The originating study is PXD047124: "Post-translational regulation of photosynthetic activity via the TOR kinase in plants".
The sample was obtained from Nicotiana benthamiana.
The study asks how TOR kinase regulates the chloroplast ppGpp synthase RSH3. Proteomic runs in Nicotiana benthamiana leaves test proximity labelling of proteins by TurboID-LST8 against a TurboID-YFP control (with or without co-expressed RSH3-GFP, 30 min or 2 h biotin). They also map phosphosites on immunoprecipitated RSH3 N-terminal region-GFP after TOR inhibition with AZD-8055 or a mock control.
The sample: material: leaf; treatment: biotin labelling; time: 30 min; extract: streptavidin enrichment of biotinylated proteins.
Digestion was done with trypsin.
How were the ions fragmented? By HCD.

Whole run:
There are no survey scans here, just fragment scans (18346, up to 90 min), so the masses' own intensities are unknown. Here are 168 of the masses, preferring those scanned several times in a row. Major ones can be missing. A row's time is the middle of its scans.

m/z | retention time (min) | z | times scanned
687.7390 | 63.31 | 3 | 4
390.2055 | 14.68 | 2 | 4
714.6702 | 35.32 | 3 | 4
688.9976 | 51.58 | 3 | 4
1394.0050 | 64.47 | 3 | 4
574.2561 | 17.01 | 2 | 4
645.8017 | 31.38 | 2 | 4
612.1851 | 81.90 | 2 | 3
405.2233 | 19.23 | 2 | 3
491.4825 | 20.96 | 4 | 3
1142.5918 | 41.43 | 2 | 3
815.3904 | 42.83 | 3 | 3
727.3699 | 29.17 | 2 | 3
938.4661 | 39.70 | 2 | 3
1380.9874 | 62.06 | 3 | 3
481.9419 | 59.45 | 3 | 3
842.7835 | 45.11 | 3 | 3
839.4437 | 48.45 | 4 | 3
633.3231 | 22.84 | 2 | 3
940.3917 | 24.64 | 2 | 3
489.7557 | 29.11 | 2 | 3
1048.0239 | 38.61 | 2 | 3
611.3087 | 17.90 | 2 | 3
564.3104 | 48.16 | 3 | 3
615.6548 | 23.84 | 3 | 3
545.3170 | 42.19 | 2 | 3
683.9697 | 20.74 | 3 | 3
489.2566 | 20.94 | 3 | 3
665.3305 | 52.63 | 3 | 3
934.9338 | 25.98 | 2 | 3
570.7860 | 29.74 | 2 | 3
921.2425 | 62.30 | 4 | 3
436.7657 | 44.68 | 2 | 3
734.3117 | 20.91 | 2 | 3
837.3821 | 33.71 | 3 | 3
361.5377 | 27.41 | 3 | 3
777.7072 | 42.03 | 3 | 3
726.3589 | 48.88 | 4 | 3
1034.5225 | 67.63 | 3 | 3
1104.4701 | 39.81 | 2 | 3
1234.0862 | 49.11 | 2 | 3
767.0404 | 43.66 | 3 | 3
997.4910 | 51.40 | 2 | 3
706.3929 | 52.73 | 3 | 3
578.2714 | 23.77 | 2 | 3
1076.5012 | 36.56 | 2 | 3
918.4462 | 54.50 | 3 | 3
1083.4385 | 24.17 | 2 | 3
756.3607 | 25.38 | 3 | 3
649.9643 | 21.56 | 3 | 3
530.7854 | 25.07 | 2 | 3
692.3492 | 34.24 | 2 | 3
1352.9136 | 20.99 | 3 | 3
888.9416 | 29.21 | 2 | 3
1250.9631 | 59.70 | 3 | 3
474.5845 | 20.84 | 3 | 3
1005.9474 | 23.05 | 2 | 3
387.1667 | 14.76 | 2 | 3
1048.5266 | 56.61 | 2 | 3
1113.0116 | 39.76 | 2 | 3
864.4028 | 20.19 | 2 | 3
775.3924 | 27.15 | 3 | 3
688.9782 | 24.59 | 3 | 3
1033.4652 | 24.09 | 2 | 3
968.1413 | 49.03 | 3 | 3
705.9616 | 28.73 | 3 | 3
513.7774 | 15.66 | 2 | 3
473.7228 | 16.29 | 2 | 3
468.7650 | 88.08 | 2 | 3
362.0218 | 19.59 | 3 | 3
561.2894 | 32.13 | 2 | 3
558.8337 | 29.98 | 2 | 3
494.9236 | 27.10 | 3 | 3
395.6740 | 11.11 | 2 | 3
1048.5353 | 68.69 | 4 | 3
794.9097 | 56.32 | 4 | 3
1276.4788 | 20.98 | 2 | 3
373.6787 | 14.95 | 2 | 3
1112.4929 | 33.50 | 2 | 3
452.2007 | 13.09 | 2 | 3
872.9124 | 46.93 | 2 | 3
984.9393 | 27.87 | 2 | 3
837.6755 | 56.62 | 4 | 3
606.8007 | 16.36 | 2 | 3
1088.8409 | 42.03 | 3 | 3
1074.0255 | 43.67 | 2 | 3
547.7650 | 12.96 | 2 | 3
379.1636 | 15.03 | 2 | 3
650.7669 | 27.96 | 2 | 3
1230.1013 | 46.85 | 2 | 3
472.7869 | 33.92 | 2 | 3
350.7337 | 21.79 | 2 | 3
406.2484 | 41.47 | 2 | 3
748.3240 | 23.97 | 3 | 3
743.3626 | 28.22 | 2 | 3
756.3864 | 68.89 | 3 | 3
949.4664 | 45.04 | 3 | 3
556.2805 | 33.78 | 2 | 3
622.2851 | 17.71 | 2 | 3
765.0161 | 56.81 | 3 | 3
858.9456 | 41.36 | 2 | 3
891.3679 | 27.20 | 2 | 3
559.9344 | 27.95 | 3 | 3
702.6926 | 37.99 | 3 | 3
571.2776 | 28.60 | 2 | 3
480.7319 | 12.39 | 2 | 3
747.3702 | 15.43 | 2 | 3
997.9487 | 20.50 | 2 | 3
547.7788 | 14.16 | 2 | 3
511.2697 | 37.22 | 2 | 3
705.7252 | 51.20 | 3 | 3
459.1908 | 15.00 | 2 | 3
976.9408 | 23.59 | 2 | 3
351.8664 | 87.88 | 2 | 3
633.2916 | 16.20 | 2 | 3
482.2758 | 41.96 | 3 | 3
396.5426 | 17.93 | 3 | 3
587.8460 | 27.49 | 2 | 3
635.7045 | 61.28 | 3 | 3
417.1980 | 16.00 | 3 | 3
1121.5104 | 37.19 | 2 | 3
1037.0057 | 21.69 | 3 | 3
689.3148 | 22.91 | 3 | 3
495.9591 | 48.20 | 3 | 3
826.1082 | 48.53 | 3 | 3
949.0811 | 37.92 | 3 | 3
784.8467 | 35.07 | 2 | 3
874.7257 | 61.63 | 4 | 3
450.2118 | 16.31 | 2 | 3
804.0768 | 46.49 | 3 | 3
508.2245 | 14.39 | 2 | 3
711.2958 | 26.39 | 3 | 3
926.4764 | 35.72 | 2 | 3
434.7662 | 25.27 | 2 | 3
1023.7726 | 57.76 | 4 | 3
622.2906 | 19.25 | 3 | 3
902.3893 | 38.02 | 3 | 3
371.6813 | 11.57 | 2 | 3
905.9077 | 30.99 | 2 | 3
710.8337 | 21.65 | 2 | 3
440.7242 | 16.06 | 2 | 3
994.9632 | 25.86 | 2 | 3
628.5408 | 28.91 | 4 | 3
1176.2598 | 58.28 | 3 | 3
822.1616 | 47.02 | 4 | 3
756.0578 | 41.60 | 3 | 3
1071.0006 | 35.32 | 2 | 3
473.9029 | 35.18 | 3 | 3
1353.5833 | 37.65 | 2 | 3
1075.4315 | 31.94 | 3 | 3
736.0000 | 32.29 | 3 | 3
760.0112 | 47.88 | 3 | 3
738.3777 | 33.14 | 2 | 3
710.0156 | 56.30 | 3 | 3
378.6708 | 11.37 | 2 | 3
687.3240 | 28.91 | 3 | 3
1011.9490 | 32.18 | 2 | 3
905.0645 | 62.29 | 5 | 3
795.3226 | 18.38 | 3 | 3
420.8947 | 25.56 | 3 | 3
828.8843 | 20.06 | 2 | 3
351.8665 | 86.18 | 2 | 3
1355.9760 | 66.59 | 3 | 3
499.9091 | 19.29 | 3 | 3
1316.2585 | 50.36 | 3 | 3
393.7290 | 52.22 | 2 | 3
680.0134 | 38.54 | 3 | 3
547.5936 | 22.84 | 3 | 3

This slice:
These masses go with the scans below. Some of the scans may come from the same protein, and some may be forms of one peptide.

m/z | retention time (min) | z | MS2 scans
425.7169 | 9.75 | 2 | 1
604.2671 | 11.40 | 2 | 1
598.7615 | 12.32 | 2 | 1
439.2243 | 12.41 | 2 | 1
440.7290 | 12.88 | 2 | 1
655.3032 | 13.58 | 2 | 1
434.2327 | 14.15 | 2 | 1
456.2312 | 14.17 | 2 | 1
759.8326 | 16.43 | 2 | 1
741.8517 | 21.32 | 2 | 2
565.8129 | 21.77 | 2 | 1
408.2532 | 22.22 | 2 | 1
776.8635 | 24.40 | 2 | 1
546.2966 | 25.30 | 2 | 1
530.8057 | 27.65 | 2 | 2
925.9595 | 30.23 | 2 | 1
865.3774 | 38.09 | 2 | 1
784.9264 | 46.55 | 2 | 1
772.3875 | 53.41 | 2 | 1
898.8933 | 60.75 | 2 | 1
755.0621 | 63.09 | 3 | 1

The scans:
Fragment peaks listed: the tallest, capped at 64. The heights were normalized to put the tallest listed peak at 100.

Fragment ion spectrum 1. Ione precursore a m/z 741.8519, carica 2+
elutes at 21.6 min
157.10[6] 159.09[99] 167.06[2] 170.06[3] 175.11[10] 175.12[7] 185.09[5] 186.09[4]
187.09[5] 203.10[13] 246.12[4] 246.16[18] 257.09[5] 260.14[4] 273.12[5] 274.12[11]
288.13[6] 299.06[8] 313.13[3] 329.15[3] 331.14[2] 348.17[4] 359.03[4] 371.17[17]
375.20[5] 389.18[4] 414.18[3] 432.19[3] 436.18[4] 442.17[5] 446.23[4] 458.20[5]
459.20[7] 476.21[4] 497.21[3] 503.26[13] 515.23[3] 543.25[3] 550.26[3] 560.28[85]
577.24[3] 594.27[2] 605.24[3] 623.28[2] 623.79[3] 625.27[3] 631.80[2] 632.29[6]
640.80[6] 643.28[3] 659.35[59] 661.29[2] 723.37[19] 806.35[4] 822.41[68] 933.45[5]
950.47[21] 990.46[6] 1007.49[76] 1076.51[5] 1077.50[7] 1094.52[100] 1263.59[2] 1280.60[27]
Possible sequences:
#1 GGTPYGAGVFAGDGTR, 90%
Protein: NAD(P)H dehydrogenase (quinone) (LOC104236231, A0A1U7X8H8, Nicotiana sylvestris)
What each peak is:
175.12,y1
186.09,internal GAG
375.20,internal AGVF
389.18,internal PYGA
458.20,b5-H2O
476.21,b5
515.23,b6-H2O
643.28,b8-H2O
661.29,b8
822.41,y8
933.45,y10-NH3
950.47,y10
990.46,y11-NH3
1007.49,y11

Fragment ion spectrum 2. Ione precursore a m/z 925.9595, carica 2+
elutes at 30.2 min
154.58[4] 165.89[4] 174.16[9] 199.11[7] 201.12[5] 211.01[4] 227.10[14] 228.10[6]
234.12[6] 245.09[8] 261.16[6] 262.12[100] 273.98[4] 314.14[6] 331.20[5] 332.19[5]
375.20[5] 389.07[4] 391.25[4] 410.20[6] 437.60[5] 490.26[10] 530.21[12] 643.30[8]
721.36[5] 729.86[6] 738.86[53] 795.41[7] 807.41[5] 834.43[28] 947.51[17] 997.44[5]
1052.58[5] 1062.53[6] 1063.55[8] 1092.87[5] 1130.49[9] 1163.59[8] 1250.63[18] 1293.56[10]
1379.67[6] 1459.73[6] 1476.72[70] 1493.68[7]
Possible sequences:
#1 FNIPESTDIGTSVGTAGGK, 99%
Protein: a variant or close relative of Respiratory burst oxidase homolog protein C (LOC107774415, A0A1S3YBQ2, Nicotiana tabacum)
What each peak is:
199.11,internal PE-CO
227.10,internal PE
234.12,a2
245.09,b2-NH3
261.16,y3
262.12,b2
314.14,internal PES
332.19,y4
375.20,b3
490.26,y6
530.21,internal PESTD
643.30,internal PESTDI
729.86,y16-H2O++
738.86,y16++
795.41,y17++
834.43,y10
947.51,y11
1062.53,y12
1163.59,y13
1250.63,y14
1379.67,y15
1476.72,y16

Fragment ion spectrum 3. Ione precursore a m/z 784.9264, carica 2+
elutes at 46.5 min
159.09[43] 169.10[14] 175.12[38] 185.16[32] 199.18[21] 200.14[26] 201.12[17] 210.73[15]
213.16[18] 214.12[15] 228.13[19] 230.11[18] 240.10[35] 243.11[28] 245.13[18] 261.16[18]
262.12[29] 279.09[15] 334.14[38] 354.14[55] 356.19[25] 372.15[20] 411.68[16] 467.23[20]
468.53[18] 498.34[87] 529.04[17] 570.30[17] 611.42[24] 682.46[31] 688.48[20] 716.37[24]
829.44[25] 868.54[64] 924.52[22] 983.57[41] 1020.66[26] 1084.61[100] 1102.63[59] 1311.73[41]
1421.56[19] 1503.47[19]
Possible sequences:
#1 EQNLTDWALPLLR, 50%
#2 EQNLTDWAIPLLR, 50%
These differ only by I and L, which have the same mass.
Protein: non-specific serine/threonine protein kinase (LOC104234007, A0A1U7XFS3, Nicotiana sylvestris)
What each peak is, taking the likeliest candidate:
159.09,W immonium
175.12,y1
200.14,internal NL-CO
228.13,internal NL
230.11,a2
240.10,b2-H2O
243.11,internal QN
354.14,b3-H2O
356.19,internal QNL
372.15,b3
467.23,b4-H2O
498.34,y4
611.42,y5
682.46,y6
868.54,y7
983.57,y8
1084.61,y9
1311.73,y11

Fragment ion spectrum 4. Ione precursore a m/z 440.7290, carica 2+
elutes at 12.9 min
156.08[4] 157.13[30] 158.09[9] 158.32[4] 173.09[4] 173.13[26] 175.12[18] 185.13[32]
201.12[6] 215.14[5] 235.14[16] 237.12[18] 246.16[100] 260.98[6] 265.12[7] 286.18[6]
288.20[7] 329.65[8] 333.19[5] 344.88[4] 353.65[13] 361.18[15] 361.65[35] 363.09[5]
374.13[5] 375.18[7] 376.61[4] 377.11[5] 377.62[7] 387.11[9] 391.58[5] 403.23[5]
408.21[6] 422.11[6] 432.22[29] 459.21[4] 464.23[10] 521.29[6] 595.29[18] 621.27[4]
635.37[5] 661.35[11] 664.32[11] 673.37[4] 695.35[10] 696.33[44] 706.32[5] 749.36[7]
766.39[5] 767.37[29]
Possible sequences:
#1 IATYAN(deam)AR, 99%
Protein: H(+)-exporting diphosphatase (NbPPA1.1, A0A238MN04, Nicotiana benthamiana)
What each peak is:
157.13,a2
158.09,y1-NH3
173.09,internal AT
175.12,y1
185.13,b2
237.12,internal TY-CO
246.16,y2
265.12,internal TY
286.18,b3
361.18,y3
375.18,y7-H2O++
432.22,y4
595.29,y5
696.33,y6
749.36,y7-H2O
767.37,y7

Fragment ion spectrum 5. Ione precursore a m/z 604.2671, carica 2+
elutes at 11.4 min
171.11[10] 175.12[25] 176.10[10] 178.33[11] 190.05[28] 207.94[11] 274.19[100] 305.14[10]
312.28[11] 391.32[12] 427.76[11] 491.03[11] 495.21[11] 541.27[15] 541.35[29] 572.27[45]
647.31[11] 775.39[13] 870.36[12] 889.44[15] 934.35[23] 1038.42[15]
Possible sequences:
#1 (ac)-M(ox)ENKEEDVR, 99%
Protein: Aquaporin PIP1-7 (LOC104214749, A0A1U7V8P7, Nicotiana sylvestris)
What each peak is:
175.12,y1
190.05,b1
274.19,y2
572.27,precursor-CH4SO++
647.31,y5
775.39,y6
889.44,y7
934.35,b7

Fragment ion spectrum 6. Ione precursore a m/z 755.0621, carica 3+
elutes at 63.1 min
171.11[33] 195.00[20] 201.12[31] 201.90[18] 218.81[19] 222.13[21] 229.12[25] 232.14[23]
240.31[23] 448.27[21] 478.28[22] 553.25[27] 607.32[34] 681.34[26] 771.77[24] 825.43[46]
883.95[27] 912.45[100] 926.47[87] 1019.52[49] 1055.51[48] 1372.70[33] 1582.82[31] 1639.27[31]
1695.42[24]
Possible sequences:
#1 AVLDPANPLGFLETAFEFVGR, 90%
Protein: Protein BOBBER 1 (LOC107775992, A0A1S3YGN1, Nicotiana tabacum)
What each peak is:
171.11,b2
201.12,internal LD-CO
229.12,internal LD
232.14,y2
478.28,y4
607.32,y5
681.34,b7
825.43,y7
926.47,y8
1055.51,y9
1372.70,y12
1582.82,y14

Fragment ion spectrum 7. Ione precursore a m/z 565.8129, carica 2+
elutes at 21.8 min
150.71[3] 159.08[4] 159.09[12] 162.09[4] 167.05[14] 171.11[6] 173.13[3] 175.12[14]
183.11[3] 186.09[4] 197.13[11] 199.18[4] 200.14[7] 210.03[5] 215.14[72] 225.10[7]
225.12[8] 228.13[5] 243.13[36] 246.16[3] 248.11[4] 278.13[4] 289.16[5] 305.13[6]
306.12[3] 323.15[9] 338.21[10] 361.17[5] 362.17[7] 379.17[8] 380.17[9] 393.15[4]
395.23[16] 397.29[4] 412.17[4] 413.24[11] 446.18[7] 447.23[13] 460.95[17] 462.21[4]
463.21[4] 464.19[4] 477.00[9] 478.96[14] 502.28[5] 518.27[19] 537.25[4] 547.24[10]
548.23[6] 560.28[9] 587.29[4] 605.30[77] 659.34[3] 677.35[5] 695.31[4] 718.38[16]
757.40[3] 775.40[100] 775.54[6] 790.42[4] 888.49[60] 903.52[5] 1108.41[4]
Possible sequences:
#1 EIIGLSASANR, 99%
Protein: Respiratory burst oxidase homolog protein C (LOC107774415, A0A1S3YBQ2, Nicotiana tabacum)
What each peak is:
159.08,internal SA
171.11,internal IG
175.12,y1
186.09,internal AN
215.14,a2
225.12,b2-H2O
243.13,b2
289.16,y2
338.21,b3-H2O
395.23,b4-H2O
413.24,b4
447.23,y4
518.27,y5
587.29,y6-H2O
605.30,y6
718.38,y7
757.40,y8-H2O
775.40,y8
888.49,y9

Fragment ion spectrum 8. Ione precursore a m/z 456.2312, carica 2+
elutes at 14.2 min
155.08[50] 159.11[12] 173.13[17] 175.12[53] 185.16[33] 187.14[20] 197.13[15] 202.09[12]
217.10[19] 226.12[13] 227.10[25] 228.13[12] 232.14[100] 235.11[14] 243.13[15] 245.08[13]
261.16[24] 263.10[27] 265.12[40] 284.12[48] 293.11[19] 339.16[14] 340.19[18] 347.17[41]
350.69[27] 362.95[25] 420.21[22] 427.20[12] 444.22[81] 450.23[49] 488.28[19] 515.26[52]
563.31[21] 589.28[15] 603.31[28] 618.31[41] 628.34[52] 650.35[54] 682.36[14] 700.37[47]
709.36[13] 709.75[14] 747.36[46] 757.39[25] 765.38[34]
Possible sequences:
#1 GPELAPN(deam)GR, 99%
Protein: Uncharacterized protein LOC104218542 (LOC104218542, A0A1U7VR03, Nicotiana sylvestris)
What each peak is:
155.08,b2
175.12,y1
227.10,internal PE
232.14,y2
243.13,internal EL
284.12,b3
340.19,internal PEL
347.17,y3
427.20,y4-NH3
444.22,y4
450.23,b5-H2O
515.26,y5
628.34,y6
757.39,y7

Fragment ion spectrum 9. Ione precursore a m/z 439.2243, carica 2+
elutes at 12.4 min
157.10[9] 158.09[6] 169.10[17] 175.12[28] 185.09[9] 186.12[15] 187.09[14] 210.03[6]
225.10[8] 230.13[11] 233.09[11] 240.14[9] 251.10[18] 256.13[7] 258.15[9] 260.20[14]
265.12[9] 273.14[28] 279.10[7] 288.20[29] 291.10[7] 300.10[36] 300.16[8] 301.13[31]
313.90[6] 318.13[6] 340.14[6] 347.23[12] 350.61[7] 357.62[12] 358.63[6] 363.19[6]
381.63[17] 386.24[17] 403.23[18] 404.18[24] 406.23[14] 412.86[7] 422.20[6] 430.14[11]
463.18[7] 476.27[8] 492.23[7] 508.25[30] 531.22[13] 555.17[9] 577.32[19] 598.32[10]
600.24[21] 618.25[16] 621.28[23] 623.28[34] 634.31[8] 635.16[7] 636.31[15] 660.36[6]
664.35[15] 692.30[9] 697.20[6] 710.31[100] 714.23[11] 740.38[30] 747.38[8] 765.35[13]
Possible sequences:
#1 HYTESIK, 99%
Protein: Hsp70-Hsp90 organizing protein 3-like (LOC107764535, A0AC58TQY0, Nicotiana tabacum)
What each peak is:
230.13,y4-NH3++
260.20,y2
273.14,a2
301.13,b2
318.13,internal TES
347.23,y3
476.27,y4
531.22,b4
577.32,y5
600.24,b5-H2O
618.25,b5
740.38,y6

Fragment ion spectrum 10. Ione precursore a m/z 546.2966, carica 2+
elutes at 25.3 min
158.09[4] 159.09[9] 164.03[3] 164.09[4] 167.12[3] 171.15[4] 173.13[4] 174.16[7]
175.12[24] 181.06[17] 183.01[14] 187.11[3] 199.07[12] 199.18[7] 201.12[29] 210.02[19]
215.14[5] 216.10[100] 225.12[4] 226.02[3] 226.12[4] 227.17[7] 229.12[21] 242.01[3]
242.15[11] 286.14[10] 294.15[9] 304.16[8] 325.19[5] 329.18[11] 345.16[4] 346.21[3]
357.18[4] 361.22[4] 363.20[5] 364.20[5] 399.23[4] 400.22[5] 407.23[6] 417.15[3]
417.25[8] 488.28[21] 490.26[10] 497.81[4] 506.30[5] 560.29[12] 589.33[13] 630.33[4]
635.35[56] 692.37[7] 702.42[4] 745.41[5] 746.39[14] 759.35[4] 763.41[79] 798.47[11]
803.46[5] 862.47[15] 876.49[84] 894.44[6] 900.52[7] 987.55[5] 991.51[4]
Possible sequences:
#1 SQIQFALER, 99%
Protein: Methyltransferase (LOC104231190, A0A1U7X7I6, Nicotiana sylvestris)
What each peak is:
158.09,y1-NH3
175.12,y1
199.07,b2-NH3
216.10,b2
242.15,internal QI
304.16,y2
329.18,b3
417.25,y3
488.28,y4
635.35,y5
746.39,y6-NH3
763.41,y6
876.49,y7

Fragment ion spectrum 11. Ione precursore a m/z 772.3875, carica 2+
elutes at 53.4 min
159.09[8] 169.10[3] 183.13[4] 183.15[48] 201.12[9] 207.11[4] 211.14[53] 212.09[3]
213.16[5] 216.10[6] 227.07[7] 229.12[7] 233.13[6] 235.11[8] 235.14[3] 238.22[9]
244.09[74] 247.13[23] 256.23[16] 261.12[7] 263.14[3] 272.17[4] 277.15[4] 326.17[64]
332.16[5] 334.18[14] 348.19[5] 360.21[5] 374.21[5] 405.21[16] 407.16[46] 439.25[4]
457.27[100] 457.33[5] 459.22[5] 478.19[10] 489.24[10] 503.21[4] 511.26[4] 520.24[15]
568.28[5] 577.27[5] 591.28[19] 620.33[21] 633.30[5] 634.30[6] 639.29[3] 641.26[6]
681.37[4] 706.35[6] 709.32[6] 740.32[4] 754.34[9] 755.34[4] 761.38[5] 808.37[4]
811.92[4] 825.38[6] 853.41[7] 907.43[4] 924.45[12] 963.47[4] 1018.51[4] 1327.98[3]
Possible sequences:
#1 DQYIAYVAYPLDL, 99%
Protein: Ribulose bisphosphate carboxylase large chain (rbcL, Q3C1J4, Nicotiana sylvestris)
What each peak is:
183.15,internal PL-CO
207.11,internal AY-CO
211.14,internal PL
216.10,a2
227.07,b2-NH3
229.12,y2-H2O
233.13,internal YP-CO
235.11,internal AY
235.14,internal YV-CO
244.09,b2
247.13,y2
261.12,internal YP
263.14,internal YV
277.15,internal YI
326.17,internal PLD
332.16,internal AYP
334.18,internal AYV
348.19,internal YIA
360.21,y3
374.21,internal YPL
405.21,internal QYI
407.16,b3
439.25,y4-H2O
457.27,y4
489.24,internal YPLD
503.21,b4-NH3
511.26,internal YIAY
520.24,b4
591.28,b5
620.33,y5
754.34,b6
853.41,b7
924.45,b8

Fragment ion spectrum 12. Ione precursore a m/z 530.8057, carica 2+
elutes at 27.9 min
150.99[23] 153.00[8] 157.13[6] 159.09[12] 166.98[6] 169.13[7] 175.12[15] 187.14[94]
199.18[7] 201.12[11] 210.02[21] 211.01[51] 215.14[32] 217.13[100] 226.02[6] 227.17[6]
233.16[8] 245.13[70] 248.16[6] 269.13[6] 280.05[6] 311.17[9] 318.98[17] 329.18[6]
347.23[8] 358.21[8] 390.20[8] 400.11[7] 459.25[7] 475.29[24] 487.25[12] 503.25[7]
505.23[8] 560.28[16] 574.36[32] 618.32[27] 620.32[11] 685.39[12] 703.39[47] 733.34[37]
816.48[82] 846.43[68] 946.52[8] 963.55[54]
Possible sequences:
#1 MLIEVNITK, 98%
Protein: Uncharacterized protein LOC104241907 (LOC104241907, A0A1U7Y7E0, Nicotiana sylvestris)
What each peak is:
217.13,a2
245.13,b2
248.16,y2
311.17,internal NIT-H2O
329.18,internal NIT
358.21,b3
475.29,y4
487.25,b4
574.36,y5
685.39,y6-H2O
703.39,y6
816.48,y7

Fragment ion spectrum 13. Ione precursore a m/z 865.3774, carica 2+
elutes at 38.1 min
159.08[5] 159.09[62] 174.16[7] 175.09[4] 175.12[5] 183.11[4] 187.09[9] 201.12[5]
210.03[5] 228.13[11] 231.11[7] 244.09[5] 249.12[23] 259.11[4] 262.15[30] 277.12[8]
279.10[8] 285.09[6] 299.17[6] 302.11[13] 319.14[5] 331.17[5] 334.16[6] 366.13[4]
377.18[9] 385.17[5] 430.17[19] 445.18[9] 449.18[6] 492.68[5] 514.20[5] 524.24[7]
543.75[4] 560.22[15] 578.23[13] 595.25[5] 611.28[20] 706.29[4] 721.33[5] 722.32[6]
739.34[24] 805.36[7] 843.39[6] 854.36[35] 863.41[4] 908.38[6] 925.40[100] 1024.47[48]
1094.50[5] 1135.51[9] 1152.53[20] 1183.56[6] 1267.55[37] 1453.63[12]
Possible sequences:
#1 EFWDQVADQSFDSR, 99%
Protein: Respiratory burst oxidase homolog protein C (LOC107774415, A0A1S3YBQ2, Nicotiana tabacum)
What each peak is:
159.09,W immonium
175.12,y1
228.13,internal QV
244.09,internal DQ
249.12,a2
259.11,b2-H2O
262.15,y2
277.12,b2
299.17,internal QVA
302.11,internal WD
334.16,internal FW
377.18,y3
430.17,internal WDQ
445.18,b3-H2O
449.18,internal FWD
524.24,y4
560.22,b4-H2O
578.23,b4
611.28,y5
706.29,b5
721.33,y6-H2O
722.32,y6-NH3
739.34,y6
805.36,b6
854.36,y7
908.38,y8-NH3
925.40,y8
1024.47,y9
1135.51,y10-NH3
1152.53,y10
1267.55,y11
1453.63,y12

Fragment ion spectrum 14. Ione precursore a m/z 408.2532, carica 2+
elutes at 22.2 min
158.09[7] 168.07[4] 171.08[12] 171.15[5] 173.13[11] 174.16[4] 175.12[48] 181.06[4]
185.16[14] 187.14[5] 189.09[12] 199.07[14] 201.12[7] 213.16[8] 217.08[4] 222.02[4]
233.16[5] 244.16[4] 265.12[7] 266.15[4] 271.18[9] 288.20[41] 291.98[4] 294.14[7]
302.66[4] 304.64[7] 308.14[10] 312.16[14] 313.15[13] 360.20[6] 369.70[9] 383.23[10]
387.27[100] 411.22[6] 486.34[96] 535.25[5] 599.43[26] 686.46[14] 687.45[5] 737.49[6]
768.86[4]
Possible sequences:
#1 ESLVVLR, 99%
Protein: ATP synthase protein MI25 (orf25(atp4), Q5MA26, Nicotiana tabacum)
What each peak is:
158.09,y1-NH3
173.13,internal SL-CO
175.12,y1
185.16,internal LV-CO
189.09,a2
199.07,b2-H2O
201.12,internal SL
213.16,internal LV
217.08,b2
271.18,y2-NH3
288.20,y2
312.16,b3-H2O
387.27,y3
411.22,b4-H2O
486.34,y4
599.43,y5
686.46,y6

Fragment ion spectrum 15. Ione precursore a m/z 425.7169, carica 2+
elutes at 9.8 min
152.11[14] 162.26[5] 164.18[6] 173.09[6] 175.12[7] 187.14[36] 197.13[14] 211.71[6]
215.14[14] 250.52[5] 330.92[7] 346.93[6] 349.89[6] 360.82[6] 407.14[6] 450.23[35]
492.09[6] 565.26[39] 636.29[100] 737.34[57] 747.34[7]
Possible sequences:
#1 LTADSSTR, 99%
Protein: Hsp70-Hsp90 organizing protein 3-like (LOC107764535, A0AC58TQY0, Nicotiana tabacum)
What each peak is:
173.09,internal TA
175.12,y1
187.14,a2
197.13,b2-H2O
215.14,b2
450.23,y4
565.26,y5
636.29,y6
737.34,y7

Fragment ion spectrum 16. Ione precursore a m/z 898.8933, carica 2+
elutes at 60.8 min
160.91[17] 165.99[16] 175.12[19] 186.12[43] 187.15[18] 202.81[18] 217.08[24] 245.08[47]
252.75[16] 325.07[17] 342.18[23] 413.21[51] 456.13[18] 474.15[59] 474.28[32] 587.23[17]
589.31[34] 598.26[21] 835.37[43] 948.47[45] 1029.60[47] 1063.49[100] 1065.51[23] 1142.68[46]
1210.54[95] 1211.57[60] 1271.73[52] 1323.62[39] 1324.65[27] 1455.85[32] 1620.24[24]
Possible sequences:
#1 DENDLFDIMDDWLR, 99%
Protein: Photosystem II D2 protein (psbD, Q3C1I4, Nicotiana sylvestris)
What each peak is:
175.12,y1
217.08,a2
245.08,b2
456.13,b4-H2O
474.15,b4
474.28,y3
587.23,b5
589.31,y4
835.37,y6
948.47,y7
1063.49,y8
1210.54,y9
1323.62,y10

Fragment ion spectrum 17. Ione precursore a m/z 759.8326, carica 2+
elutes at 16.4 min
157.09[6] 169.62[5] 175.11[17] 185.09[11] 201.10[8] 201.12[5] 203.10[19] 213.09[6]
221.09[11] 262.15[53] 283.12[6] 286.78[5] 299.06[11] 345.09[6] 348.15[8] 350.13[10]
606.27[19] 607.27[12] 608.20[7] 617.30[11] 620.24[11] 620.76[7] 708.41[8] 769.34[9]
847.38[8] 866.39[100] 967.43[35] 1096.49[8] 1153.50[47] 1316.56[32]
Possible sequences:
#1 TTYGETPYGGDTEK, 99%
Protein: Stress protein DDR48-like (LOC104213908, A0A1U7V0I2, Nicotiana sylvestris)
What each peak is:
175.11,a2
185.09,b2-H2O
203.10,b2
221.09,internal YG
348.15,b3-H2O
350.13,internal YGE
606.27,y6
769.34,y7
866.39,y8
967.43,y9
1096.49,y10
1153.50,y11
1316.56,y12

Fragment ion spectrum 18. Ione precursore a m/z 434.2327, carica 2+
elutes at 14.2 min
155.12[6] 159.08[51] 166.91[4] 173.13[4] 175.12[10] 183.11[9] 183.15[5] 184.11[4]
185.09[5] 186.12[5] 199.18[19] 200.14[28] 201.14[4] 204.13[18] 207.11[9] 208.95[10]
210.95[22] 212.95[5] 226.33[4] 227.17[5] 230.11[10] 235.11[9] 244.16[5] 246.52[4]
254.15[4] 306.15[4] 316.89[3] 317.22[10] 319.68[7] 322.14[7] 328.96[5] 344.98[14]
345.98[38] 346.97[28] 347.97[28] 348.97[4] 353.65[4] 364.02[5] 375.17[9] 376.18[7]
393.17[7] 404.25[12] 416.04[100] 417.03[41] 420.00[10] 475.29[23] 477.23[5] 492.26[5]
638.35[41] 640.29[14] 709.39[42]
Possible sequences:
#1 SAAYASIGK, 99%
Protein: Hsp70-Hsp90 organizing protein 3-like (LOC107764535, A0AC58TQY0, Nicotiana tabacum)
What each peak is:
159.08,b2
186.12,y2-H2O
204.13,y2
230.11,b3
306.15,internal AAY
317.22,y3
319.68,y6++
322.14,internal YAS
375.17,b4-H2O
393.17,b4
404.25,y4
475.29,y5
638.35,y6
709.39,y7

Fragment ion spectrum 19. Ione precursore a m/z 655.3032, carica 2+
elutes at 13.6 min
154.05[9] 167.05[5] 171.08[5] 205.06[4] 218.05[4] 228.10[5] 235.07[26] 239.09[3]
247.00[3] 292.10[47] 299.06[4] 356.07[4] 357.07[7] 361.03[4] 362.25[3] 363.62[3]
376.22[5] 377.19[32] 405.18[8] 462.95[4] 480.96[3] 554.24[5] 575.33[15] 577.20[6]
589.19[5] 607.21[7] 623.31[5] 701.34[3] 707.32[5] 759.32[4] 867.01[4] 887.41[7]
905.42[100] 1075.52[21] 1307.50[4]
Possible sequences:
#1 SM(ox)GLPTSDETQK, 90%
Protein: Protein BOBBER 1 (LOC107775992, A0A1S3YGN1, Nicotiana tabacum)
What each peak is:
171.08,b2-CH4SO
205.06,internal M(ox)G
228.10,b3-CH4SO
235.07,b2
292.10,b3
376.22,y3
377.19,a4
405.18,b4
707.32,y6
887.41,y8-H2O
905.42,y8
1075.52,y10

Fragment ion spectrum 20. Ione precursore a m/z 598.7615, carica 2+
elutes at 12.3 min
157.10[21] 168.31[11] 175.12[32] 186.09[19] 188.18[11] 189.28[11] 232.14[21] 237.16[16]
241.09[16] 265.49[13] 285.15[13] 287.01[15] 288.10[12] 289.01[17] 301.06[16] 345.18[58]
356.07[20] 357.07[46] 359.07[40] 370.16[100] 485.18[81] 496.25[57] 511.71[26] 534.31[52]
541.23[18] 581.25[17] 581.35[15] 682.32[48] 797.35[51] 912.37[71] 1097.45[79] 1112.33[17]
Possible sequences:
#1 VGQDDGETYGR, 99%
Protein: Glucosamine inositolphosphorylceramide transferase 1 (LOC104235131, A0A1U7X8D1, Nicotiana sylvestris)
What each peak is:
157.10,b2
175.12,y1
186.09,internal GQ
232.14,y2
285.15,b3
496.25,y4
511.71,y9-H2O++
682.32,y6
797.35,y7
912.37,y8
1097.45,y10

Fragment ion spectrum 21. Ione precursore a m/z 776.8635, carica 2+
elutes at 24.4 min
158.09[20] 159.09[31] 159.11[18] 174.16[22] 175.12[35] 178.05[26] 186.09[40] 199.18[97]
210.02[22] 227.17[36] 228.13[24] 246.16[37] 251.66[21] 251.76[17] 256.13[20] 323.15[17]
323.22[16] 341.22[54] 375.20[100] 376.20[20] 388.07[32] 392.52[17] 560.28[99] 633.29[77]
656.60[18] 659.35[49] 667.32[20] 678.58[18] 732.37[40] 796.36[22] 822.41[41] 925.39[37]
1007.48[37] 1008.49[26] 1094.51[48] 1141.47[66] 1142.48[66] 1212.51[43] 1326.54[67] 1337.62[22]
Possible sequences:
#1 LLNASEEEYEPMK, 99%
Protein: Respiratory burst oxidase homolog protein C (LOC107774415, A0A1S3YBQ2, Nicotiana tabacum)
What each peak is:
199.18,a2
227.17,b2
341.22,b3
375.20,y3
796.36,y6
925.39,y7
1141.47,y9
1142.48,y9 iso1
1212.51,y10
1326.54,y11

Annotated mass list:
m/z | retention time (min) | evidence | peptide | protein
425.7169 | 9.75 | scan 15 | LTADSSTR | Hsp70-Hsp90 organizing protein 3-like (A0AC58TQY0)
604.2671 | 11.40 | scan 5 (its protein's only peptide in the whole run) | (ac)-M(ox)ENKEEDVR | Aquaporin PIP1-7 (A0A1U7V8P7) (rests on one peptide)
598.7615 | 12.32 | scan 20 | VGQDDGETYGR | Glucosamine inositolphosphorylceramide transferase 1 (A0A1U7X8D1)
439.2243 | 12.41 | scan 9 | HYTESIK | Hsp70-Hsp90 organizing protein 3-like (A0AC58TQY0)
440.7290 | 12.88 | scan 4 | IATYAN(deam)AR | NbPPA1.1
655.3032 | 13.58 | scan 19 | SM(ox)GLPTSDETQK | Protein BOBBER 1 (A0A1S3YGN1)
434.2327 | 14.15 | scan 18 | SAAYASIGK | Hsp70-Hsp90 organizing protein 3-like (A0AC58TQY0)
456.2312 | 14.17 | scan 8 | GPELAPN(deam)GR | Uncharacterized protein LOC104218542 (A0A1U7VR03)
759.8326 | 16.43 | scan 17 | TTYGETPYGGDTEK | Stress protein DDR48-like (A0A1U7V0I2)
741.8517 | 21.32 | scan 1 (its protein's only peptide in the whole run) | GGTPYGAGVFAGDGTR | NAD(P)H dehydrogenase (quinone) (A0A1U7X8H8) (rests on one peptide)
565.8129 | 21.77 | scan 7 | EIIGLSASANR | Respiratory burst oxidase homolog protein C (A0A1S3YBQ2)
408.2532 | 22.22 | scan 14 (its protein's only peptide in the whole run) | ESLVVLR | orf25(atp4) (rests on one peptide)
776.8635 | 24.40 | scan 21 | LLNASEEEYEPMK | Respiratory burst oxidase homolog protein C (A0A1S3YBQ2)
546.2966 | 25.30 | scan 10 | SQIQFALER | Methyltransferase (A0A1U7X7I6)
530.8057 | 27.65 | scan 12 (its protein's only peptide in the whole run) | MLIEVNITK | Uncharacterized protein LOC104241907 (A0A1U7Y7E0) (rests on one peptide)
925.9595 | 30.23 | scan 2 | FNIPESTDIGTSVGTAGGK | a variant or close relative of Respiratory burst oxidase homolog protein C (A0A1S3YBQ2)
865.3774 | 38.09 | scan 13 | EFWDQVADQSFDSR | Respiratory burst oxidase homolog protein C (A0A1S3YBQ2)
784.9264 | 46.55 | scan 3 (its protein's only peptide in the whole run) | EQNLTDWALPLLR (I or L uncertain) | non-specific serine/threonine protein kinase (A0A1U7XFS3) (rests on one peptide)
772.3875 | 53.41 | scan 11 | DQYIAYVAYPLDL | rbcL
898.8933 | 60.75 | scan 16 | DENDLFDIMDDWLR | psbD
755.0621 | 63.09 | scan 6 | AVLDPANPLGFLETAFEFVGR | Protein BOBBER 1 (A0A1S3YGN1)

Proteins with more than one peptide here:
- Scans 2, 7, 13 and 21: 4 peptides of Respiratory burst oxidase homolog protein C (LOC107774415, A0A1S3YBQ2, Nicotiana tabacum) or of its close relatives.
- Scans 6 and 19: 2 peptides of Protein BOBBER 1 (LOC107775992, A0A1S3YGN1, Nicotiana tabacum). These scans cover residues 27-47 and 266-277 of its 299 residues.
- Scans 9, 15 and 18: 3 peptides of Hsp70-Hsp90 organizing protein 3-like (LOC107764535, A0AC58TQY0, Nicotiana tabacum). These scans cover residues 43-51, 143-150 and 409-415 of its 576 residues.